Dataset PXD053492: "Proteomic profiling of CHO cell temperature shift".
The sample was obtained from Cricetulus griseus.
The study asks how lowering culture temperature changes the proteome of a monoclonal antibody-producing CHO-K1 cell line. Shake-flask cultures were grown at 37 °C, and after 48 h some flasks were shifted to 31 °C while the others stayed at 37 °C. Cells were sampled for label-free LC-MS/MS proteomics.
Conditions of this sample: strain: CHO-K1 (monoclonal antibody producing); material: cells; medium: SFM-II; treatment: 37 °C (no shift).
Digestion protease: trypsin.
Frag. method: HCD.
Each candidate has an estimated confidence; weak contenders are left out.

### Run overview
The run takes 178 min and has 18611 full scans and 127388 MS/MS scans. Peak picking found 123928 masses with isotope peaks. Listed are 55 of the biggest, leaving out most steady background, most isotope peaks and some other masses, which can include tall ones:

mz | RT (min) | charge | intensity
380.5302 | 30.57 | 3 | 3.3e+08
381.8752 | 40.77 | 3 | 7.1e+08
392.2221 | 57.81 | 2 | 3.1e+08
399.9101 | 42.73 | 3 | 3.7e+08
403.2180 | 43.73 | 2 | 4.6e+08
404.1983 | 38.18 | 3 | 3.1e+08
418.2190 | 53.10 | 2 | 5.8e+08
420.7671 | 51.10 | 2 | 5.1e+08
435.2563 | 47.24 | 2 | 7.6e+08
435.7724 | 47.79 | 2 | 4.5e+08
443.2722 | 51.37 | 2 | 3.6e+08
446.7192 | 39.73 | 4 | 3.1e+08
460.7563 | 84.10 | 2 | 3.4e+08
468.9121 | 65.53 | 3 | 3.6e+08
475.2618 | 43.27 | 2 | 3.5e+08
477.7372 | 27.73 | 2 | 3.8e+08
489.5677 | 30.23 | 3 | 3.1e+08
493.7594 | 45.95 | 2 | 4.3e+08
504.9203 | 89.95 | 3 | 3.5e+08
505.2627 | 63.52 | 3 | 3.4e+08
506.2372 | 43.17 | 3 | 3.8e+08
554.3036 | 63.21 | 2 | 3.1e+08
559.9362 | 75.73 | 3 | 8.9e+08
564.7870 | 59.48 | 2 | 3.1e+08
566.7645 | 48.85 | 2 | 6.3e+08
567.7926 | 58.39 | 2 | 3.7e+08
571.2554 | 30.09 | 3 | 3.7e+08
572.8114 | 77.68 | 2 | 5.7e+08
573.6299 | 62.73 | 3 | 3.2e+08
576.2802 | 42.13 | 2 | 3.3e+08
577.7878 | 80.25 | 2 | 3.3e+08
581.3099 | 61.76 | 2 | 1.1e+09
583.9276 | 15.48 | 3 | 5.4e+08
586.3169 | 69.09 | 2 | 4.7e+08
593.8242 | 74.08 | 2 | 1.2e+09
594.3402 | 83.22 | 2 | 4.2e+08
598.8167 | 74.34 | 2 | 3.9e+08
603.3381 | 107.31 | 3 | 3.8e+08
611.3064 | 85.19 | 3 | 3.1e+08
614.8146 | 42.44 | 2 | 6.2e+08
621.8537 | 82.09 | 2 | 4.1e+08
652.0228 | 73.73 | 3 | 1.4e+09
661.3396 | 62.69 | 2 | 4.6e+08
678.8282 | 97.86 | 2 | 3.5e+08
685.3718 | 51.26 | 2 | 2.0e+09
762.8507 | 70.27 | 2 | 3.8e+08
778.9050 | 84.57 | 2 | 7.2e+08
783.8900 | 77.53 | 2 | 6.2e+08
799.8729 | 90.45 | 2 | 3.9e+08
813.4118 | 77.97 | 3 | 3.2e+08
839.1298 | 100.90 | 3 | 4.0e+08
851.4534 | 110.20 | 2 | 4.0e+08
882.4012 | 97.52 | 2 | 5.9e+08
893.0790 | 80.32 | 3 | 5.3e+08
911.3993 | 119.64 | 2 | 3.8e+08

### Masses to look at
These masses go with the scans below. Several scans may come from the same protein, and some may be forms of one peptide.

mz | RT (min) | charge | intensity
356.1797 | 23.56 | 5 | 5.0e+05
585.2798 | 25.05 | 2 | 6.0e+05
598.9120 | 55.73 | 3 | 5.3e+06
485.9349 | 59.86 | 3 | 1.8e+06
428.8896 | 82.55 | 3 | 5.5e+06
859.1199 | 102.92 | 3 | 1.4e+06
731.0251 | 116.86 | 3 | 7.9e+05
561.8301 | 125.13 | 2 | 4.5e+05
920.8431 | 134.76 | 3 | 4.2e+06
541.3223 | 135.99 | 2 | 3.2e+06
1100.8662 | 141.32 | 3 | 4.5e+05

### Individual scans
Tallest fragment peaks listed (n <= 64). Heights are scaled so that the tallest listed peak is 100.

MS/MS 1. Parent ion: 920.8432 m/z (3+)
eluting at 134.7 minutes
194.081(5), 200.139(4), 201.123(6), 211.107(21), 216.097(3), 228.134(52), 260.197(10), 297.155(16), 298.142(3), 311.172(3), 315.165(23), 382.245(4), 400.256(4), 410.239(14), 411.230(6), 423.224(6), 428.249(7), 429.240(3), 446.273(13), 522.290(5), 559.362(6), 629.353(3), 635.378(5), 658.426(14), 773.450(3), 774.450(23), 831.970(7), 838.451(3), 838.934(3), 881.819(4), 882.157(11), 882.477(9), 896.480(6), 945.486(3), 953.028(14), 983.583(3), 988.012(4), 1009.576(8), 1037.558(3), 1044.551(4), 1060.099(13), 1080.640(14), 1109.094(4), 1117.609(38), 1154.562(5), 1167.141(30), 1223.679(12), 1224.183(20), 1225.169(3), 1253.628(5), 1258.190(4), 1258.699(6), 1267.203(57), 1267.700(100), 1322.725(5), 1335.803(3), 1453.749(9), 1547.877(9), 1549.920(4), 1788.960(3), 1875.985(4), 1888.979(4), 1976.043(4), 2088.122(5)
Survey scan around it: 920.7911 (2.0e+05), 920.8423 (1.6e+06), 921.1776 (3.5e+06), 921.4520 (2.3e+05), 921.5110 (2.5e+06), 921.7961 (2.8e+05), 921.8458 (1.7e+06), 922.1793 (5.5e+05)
Peak annotations: 200.139 (a2) | 201.123 (int(SL)) | 211.107 (b2-NH3) | 216.097 (int(QS)) | 228.134 (b2) | 260.197 (y2) | 297.155 (b3-H2O) | 298.142 (b3-NH3) | 315.165 (b3) | 400.256 (a4) | 410.239 (b4-H2O) | 411.230 (b4-NH3) | 423.224 (int(PPID)) | 428.249 (b4) | 446.273 (y3) | 522.290 (int(PPIDV)) | 559.362 (y4) | 635.378 (int(PPIDVL)) | 658.426 (y5) | 773.450 (y6) | 774.450 (y13(2+)) | 831.970 (y14(2+)) | 838.451 (b8-H2O) | 896.480 (y15(2+)) | 953.028 (y16(2+)) | 983.583 (y8) | 1009.576 (y17(2+)) | 1060.099 (y18(2+)) | 1080.640 (y9) | 1109.094 (y19-NH3(2+)) | 1117.609 (y19(2+)) | 1167.141 (y20(2+)) | 1223.679 (y21(2+)) | 1224.183 (y21(2+) iso1) | 1258.190 (y22-H2O(2+)) | 1258.699 (y22-NH3(2+)) | 1267.203 (y22(2+)) | 1267.700 (y22(2+) iso1) | 1322.725 (y23-NH3(2+)) | 1335.803 (y11) | 1547.877 (y13)
Putative IDs:
* VQSLVDTILEDPDRVPPIDVLWIK (near certain)
Source protein: Sulfiredoxin-1 (Srxn1, G3I8Z5)

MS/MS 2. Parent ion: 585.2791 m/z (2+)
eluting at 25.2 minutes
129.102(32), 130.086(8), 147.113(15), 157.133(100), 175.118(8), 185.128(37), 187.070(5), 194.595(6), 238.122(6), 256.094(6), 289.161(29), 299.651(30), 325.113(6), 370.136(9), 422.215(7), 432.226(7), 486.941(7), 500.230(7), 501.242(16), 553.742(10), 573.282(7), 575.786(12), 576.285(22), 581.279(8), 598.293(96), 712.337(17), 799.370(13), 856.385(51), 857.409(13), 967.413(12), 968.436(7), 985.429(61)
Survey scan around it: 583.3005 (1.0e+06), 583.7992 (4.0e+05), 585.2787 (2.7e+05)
Peak annotations: 157.133 (a2) | 175.118 (y1) | 185.128 (b2) | 187.070 (int(EG)) | 289.161 (y2) | 299.651 (y5(2+)) | 501.242 (y4) | 598.293 (y5) | 712.337 (y6) | 799.370 (y7) | 856.385 (y8) | 967.413 (y9-H2O) | 985.429 (y9)
Putative IDs:
* AIEGSNPPDNR (near certain)
Source protein: Myotubularin related protein 6 (Mtmr6, A0A8C2M3Z5)

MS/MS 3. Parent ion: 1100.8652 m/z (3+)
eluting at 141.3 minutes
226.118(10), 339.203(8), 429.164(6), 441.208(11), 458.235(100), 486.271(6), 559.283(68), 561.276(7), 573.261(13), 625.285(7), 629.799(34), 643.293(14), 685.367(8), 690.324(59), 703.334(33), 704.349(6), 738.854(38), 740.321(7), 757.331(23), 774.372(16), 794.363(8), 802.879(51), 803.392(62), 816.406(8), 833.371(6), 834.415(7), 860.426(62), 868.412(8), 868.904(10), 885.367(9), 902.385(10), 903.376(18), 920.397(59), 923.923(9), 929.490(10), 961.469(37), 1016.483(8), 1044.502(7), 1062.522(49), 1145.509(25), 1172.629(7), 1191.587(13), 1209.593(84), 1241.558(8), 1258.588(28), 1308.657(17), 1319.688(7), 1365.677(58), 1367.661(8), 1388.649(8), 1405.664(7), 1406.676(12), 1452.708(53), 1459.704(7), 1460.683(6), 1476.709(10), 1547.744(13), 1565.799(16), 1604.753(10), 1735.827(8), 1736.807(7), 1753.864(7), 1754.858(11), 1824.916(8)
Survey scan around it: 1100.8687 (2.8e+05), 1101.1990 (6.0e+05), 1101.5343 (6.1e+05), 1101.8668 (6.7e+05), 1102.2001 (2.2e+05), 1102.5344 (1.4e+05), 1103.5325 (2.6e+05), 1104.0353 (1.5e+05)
Peak annotations: 226.118 (int(PQ)) | 339.203 (int(PQL)) | 429.164 (b4) | 441.208 (y4-NH3) | 458.235 (y4) | 486.271 (int(PQLF)) | 559.283 (y5) | 625.285 (b6-H2O) | 643.293 (b6) | 690.324 (y6) | 757.331 (b7) | 860.426 (y8) | 902.385 (b8-H2O) | 903.376 (b8-NH3) | 920.397 (b8) | 961.469 (y9) | 1044.502 (y10-H2O) | 1062.522 (y10) | 1145.509 (b10) | 1191.587 (y11-H2O) | 1209.593 (y11) | 1241.558 (b11-NH3) | 1258.588 (b11) | 1308.657 (y12) | 1365.677 (y13) | 1388.649 (b12-NH3) | 1405.664 (b12) | 1406.676 (b12 iso1) | 1452.708 (y14) | 1476.709 (b13) | 1547.744 (b14) | 1565.799 (y15) | 1604.753 (b15) | 1736.807 (y17-NH3) | 1753.864 (y17) | 1754.858 (y17 iso1) | 1824.916 (y18)
Putative IDs:
* SPEDTLNYPQLFAAGMLSGVFTTGIMTPGER (very likely)
* PSEDTLNYPQLFAAGMLSGVFTTGIMTPGER (long shot)
Two adjacent residues could be the other way round.
Source protein: Mitochondrial carnitine/acylcarnitine carrier protein (Slc25a20, G3IB81)

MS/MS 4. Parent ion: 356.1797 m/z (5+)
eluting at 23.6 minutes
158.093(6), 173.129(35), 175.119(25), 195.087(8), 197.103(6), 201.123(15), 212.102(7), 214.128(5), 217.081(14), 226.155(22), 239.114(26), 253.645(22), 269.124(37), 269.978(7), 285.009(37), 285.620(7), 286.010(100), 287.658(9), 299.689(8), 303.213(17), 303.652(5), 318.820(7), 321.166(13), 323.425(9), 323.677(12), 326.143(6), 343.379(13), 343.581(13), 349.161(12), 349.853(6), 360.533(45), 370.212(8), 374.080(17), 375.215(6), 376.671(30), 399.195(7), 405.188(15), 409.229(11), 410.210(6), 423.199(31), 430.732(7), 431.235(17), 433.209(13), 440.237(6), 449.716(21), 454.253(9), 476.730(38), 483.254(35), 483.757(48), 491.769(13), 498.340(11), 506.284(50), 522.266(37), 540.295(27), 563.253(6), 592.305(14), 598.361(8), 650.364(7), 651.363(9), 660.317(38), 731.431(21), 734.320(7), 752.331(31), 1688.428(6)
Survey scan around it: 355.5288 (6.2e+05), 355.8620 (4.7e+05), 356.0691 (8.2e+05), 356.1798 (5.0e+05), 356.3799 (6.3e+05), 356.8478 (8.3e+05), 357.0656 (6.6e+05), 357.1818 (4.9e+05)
Peak annotations: 158.093 (y1-NH3) | 175.119 (y1) | 212.102 (b3) | 253.645 (y4(2+)) | 269.124 (b4) | 343.379 (parent-CH4SO(5+)) | 343.581 (parent-CH4SO(5+) iso1) | 349.161 (int(PGGH)) | 360.533 (y10(3+)) | 405.188 (b6-H2O) | 409.229 (y3) | 423.199 (b6) | 483.254 (y9-NH3(2+)) | 491.769 (y9(2+)) | 506.284 (y4) | 540.295 (y10(2+)) | 563.253 (b14-H2O(2+)) | 731.431 (y6)
Putative IDs:
* PGGGPGM(ox)GAPGGHPKPPHR (near certain)
Source protein: Splicing factor proline/glutamine rich (polypyrimidine tract binding protein associated) (Sfpq, A0A8C2LX33)

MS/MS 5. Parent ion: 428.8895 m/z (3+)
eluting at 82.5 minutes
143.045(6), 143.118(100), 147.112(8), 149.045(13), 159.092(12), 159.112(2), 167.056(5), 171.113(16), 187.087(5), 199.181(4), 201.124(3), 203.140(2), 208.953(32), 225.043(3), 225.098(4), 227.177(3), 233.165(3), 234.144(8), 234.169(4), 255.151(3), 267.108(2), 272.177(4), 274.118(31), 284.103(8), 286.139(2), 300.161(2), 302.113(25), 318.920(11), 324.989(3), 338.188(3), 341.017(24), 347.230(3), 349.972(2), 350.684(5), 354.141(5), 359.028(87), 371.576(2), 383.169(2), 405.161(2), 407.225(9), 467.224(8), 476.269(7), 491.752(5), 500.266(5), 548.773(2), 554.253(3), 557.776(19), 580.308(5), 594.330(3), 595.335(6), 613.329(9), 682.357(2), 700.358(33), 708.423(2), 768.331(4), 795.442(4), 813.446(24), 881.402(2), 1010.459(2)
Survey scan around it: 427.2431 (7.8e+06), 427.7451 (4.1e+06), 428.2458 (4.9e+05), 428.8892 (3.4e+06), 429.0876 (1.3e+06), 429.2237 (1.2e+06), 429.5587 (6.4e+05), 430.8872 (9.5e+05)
Peak annotations: 143.118 (a2) | 147.112 (y1) | 159.092 (imm(W)) | 171.113 (b2) | 201.124 (int(LS)) | 225.098 (int(SH)) | 234.144 (y2) | 267.108 (int(HE)) | 274.118 (int(DW-CO)) | 286.139 (b3) | 302.113 (int(DW)) | 347.230 (y3) | 350.684 (y6(2+)) | 354.141 (int(SHE)) | 407.225 (y7(2+)) | 467.224 (int(LSHE)) | 476.269 (y4) | 491.752 (y8-NH3(2+)) | 500.266 (y8(2+)) | 548.773 (y9-H2O(2+)) | 557.776 (y9(2+)) | 613.329 (y5) | 682.357 (y6-H2O) | 700.358 (y6) | 795.442 (y7-H2O) | 813.446 (y7)
Putative IDs:
* GLDWLSHELSK (near certain)
Source protein: ADP-ribosylation factor (Arf5, A0A8C2NC96)

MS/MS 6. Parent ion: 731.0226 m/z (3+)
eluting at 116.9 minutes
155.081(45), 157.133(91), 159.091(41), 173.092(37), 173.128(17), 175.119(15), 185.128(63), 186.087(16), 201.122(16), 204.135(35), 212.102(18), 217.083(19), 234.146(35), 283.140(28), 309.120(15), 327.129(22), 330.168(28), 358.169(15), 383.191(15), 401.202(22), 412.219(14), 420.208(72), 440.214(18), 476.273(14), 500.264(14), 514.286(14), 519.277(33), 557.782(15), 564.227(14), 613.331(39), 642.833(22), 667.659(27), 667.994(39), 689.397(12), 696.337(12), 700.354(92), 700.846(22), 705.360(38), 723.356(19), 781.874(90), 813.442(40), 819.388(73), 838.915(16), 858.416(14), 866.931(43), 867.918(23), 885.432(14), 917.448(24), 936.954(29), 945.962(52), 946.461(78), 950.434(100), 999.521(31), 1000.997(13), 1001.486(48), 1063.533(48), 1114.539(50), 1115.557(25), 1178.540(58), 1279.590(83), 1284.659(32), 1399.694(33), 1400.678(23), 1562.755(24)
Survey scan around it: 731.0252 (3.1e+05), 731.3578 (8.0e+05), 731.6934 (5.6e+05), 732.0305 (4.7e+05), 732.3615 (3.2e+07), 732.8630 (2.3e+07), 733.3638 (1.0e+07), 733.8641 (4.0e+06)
Relative to scan 5, the neutral mass is about 906.40 Da heavier. Recurring here: that scan's y2, y4, y5, y6, y7, y8(2+) and y9(2+).
Peak annotations: 155.081 (b2-H2O) | 159.091 (imm(W)) | 173.092 (b2) | 173.128 (int(LS-CO)) | 186.087 (int(QG)) | 201.122 (int(LS)) | 234.146 (y2) | 283.140 (b3-H2O) | 330.168 (int(ELS)) | 358.169 (b4) | 476.273 (y4) | 500.264 (y8(2+)) | 557.782 (y9(2+)) | 613.331 (y5) | 642.833 (y11(2+)) | 700.354 (y6) | 781.874 (y13(2+)) | 813.442 (y7) | 858.416 (b16(2+)) | 866.931 (y15(2+)) | 917.448 (y16(2+)) | 936.954 (y17-H2O(2+)) | 945.962 (y17(2+)) | 946.461 (y17(2+) iso1) | 999.521 (y8) | 1000.997 (y18-H2O(2+)) | 1001.486 (y18-NH3(2+)) | 1114.539 (y9) | 1284.659 (y11) | 1399.694 (y12) | 1562.755 (y13)
Putative IDs:
* ATQGTGLYDGLDWLSHELSK (near certain)
Source protein: ADP-ribosylation factor (Arf5, A0A8C2NC96)

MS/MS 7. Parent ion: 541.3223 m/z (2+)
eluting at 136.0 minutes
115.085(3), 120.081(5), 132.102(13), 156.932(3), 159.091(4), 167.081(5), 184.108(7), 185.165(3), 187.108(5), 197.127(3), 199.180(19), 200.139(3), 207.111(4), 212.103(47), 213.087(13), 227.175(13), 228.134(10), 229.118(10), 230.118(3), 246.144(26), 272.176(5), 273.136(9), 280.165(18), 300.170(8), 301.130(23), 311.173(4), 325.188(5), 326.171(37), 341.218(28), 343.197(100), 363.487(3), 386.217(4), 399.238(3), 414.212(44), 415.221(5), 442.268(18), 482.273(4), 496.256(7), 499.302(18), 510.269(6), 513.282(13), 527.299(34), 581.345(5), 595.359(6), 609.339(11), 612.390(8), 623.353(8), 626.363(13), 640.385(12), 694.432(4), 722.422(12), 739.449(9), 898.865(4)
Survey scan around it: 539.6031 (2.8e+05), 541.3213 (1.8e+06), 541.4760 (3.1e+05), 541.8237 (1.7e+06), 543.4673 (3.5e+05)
Peak annotations: 132.102 (y1) | 159.091 (imm(W)) | 184.108 (int(PN-CO)) | 197.127 (int(VP)) | 199.180 (a2) | 212.103 (int(PN)) | 227.175 (b2) | 228.134 (y2-H2O) | 229.118 (y2-NH3) | 246.144 (y2) | 272.176 (int(WI-CO)) | 273.136 (int(NW-CO)) | 300.170 (int(WI)) | 301.130 (int(NW)) | 311.173 (int(VPN)) | 325.188 (y3-H2O) | 326.171 (y3-NH3) | 341.218 (b3) | 343.197 (y3) | 399.238 (int(WIV)) | 414.212 (int(LNW)) | 442.268 (y4) | 499.302 (a4) | 510.269 (b4-NH3) | 513.282 (int(NWIV)) | 527.299 (b4) | 612.390 (a5) | 623.353 (b5-NH3) | 640.385 (b5) | 722.422 (b6-NH3) | 739.449 (b6)
Putative IDs:
* ILNWIVPNL (near certain)
Source protein: Mitochondrial carnitine/acylcarnitine carrier protein (Slc25a20, G3IB81)

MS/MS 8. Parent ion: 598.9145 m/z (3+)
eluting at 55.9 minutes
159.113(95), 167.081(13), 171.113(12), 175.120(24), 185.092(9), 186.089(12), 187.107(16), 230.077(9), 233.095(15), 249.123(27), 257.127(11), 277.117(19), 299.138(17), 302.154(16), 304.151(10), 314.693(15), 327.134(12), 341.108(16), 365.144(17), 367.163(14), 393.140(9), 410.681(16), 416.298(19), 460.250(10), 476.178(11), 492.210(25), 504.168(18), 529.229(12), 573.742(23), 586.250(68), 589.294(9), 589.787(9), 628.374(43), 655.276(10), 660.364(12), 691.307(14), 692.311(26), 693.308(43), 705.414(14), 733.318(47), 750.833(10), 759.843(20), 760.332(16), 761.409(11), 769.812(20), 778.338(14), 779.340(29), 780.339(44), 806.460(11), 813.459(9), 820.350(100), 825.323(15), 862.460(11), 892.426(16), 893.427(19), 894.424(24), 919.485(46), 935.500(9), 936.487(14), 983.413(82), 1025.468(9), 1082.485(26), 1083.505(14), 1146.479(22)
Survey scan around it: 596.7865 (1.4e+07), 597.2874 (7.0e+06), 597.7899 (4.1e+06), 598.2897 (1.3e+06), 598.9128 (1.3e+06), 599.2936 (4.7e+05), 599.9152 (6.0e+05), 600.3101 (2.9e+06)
Peak annotations: 175.120 (y1) | 230.077 (int(GGD)) | 257.127 (b3) | 367.163 (y6(2+)) | 393.140 (int(GGDY)) | 410.681 (y7(2+)) | 492.210 (y8(2+)) | 529.229 (y4) | 573.742 (y9(2+)) | 586.250 (y5) | 655.276 (y10(2+)) | 733.318 (y6) | 769.812 (y13(2+)) | 820.350 (y7) | 825.323 (y14-NH3(2+)) | 983.413 (y8) | 1146.479 (y9)
Putative IDs:
* GAQGGDYYYSFGGC(cam)HR (near certain)
Source protein: Sulfiredoxin-1 (Srxn1, G3I8Z5)
Apparently also in the isolation window: FEGTTSLGEVR, charge 2, m/z 598.30; its peaks: 277.117 (b2) | 460.250 (y4) | 660.364 (y6) | 862.460 (y8) | 919.485 (y9)

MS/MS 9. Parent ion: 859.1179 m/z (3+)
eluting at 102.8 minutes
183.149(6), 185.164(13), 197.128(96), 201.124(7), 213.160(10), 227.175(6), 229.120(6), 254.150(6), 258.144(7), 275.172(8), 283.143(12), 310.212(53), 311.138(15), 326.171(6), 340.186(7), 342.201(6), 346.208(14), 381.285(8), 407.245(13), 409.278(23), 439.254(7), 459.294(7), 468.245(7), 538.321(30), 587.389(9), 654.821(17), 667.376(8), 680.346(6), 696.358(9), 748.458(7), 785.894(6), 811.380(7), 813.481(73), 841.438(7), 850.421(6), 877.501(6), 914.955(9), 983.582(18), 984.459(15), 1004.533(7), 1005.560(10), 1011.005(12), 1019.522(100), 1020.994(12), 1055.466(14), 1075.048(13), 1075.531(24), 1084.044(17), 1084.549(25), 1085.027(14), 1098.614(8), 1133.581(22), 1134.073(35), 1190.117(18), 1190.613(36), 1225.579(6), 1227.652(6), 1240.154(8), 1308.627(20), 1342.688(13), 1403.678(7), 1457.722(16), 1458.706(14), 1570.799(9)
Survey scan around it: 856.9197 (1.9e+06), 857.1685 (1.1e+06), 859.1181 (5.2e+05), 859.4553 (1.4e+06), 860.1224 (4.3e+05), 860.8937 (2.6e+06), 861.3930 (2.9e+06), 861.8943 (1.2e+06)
Peak annotations: 185.164 (int(VI-CO)) | 197.128 (b2) | 213.160 (int(VI)) | 258.144 (y2-NH3) | 275.172 (y2) | 310.212 (b3) | 326.171 (int(VEP)) | 340.186 (int(EPL)) | 342.201 (int(IVE)) | 346.208 (y3) | 381.285 (a4) | 407.245 (y7(2+)) | 409.278 (b4) | 439.254 (int(IVEP)) | 459.294 (y4) | 468.245 (int(PLEQ)) | 538.321 (b5) | 587.389 (y5) | 667.376 (int(PEKLAQ)) | 696.358 (int(PLEQLD)) | 748.458 (b7) | 785.894 (y14(2+)) | 813.481 (y7) | 877.501 (b8) | 983.582 (y9) | 1005.560 (b9) | 1011.005 (y18-NH3(2+)) | 1019.522 (y18(2+)) | 1075.048 (y19-H2O(2+)) | 1075.531 (y19-NH3(2+)) | 1084.044 (y19(2+)) | 1084.549 (y19(2+) iso1) | 1098.614 (y10) | 1133.581 (y20(2+)) | 1134.073 (y20(2+) iso1) | 1190.117 (y21(2+)) | 1190.613 (y21(2+) iso1) | 1227.652 (y11) | 1342.688 (y12) | 1457.722 (y13) | 1570.799 (y14)
Putative IDs:
* PVIVEPLEQLDDEDGLPEKLAQK (near certain)
Source protein: Splicing factor proline/glutamine rich (polypyrimidine tract binding protein associated) (Sfpq, A0A8C2LX33)

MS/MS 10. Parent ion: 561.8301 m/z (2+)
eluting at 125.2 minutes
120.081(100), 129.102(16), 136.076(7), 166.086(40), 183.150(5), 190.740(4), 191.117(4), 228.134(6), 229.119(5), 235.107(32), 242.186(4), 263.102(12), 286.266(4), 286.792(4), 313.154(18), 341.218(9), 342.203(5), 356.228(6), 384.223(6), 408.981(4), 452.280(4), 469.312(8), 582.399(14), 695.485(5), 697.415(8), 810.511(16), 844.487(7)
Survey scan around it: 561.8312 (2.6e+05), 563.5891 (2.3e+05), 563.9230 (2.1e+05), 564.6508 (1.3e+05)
Peak annotations: 120.081 (imm(F)) | 166.086 (y1) | 228.134 (int(NL)) | 229.119 (int(ID)) | 235.107 (int(DF-CO)) | 242.186 (b2) | 263.102 (int(DF)) | 313.154 (y2) | 341.218 (int(NLL)) | 342.203 (int(LID)) | 356.228 (b3) | 469.312 (b4) | 582.399 (b5) | 695.485 (b6) | 810.511 (b7)
Putative IDs:
* LKNLLIDFF (near certain)
Source protein: Ribosome production factor 2 homolog (Rpf2, A0A8C2LMJ4)

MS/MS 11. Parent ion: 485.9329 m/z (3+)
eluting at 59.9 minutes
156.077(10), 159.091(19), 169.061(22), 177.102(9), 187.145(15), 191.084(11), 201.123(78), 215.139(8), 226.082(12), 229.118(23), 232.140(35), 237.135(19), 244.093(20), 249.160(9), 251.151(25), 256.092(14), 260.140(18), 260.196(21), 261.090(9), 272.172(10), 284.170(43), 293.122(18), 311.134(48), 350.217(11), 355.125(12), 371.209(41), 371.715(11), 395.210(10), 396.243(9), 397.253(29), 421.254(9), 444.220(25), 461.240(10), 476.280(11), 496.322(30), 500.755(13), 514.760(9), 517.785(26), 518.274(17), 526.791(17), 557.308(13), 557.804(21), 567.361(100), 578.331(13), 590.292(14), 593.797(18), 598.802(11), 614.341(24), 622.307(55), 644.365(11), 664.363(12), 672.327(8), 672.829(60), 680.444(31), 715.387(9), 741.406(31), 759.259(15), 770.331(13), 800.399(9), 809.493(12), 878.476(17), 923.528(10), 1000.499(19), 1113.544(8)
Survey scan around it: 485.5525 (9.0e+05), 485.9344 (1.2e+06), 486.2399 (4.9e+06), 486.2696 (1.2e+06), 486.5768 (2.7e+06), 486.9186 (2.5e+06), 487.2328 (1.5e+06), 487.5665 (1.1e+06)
Peak annotations: 201.123 (a2) | 229.118 (b2) | 249.160 (y5-H2O(2+)) | 260.196 (y2) | 350.217 (int(LHV)) | 371.209 (y7(2+)) | 514.760 (b9(2+)) | 557.804 (y10(2+)) | 578.331 (b5) | 598.802 (b11(2+)) | 614.341 (y11(2+)) | 644.365 (y6) | 715.387 (b6) | 741.406 (y7) | 878.476 (y8)
Putative IDs:
* DLLHVHPESPALK (near certain)
Source protein: Myotubularin related protein 6 (Mtmr6, A0A8C2M3Z5)
Apparently also in the isolation window: EGSMENEIAVLHK, charge 3, m/z 486.24; its peaks: 284.170 (y2) | 397.253 (y3) | 496.322 (y4) | 567.361 (y5) | 680.444 (y6) | 923.528 (y8)

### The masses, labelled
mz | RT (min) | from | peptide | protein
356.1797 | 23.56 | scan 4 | PGGGPGM(ox)GAPGGHPKPPHR | Sfpq
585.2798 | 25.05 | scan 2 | AIEGSNPPDNR | Mtmr6
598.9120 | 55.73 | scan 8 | GAQGGDYYYSFGGC(cam)HR | Srxn1
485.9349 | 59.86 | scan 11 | DLLHVHPESPALK | Mtmr6
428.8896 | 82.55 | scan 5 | GLDWLSHELSK | Arf5
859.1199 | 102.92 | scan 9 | PVIVEPLEQLDDEDGLPEKLAQK | Sfpq
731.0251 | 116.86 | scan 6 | ATQGTGLYDGLDWLSHELSK | Arf5
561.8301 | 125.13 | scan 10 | LKNLLIDFF | Rpf2
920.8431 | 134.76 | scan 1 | VQSLVDTILEDPDRVPPIDVLWIK | Srxn1
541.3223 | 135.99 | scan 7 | ILNWIVPNL | Slc25a20
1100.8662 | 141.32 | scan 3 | SPEDTLNYPQLFAAGMLSGVFTTGIMTPGER | Slc25a20

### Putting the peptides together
- Scans 1 and 8: 2 peptides of Sulfiredoxin-1 (Srxn1, G3I8Z5). These scans cover residues 80-119 of its 155 residues.
- Scans 2 and 11: 2 peptides of Myotubularin related protein 6 (Mtmr6, A0A8C2M3Z5). These scans cover residues 586-598 and 617-627 of its 654 residues.
- Scans 3 and 7: 2 peptides of Mitochondrial carnitine/acylcarnitine carrier protein (Slc25a20, G3IB81). These scans cover residues 103-133 and 293-301 of its 301 residues.
- Scans 4 and 9: 2 peptides of Splicing factor proline/glutamine rich (polypyrimidine tract binding protein associated) (Sfpq, A0A8C2LX33). These scans cover residues 214-232 and 440-462 of its 703 residues.
- Scans 5 and 6: 2 peptides of ADP-ribosylation factor (Arf5, A0A8C2NC96). These scans cover residues 160-179 of its 180 residues.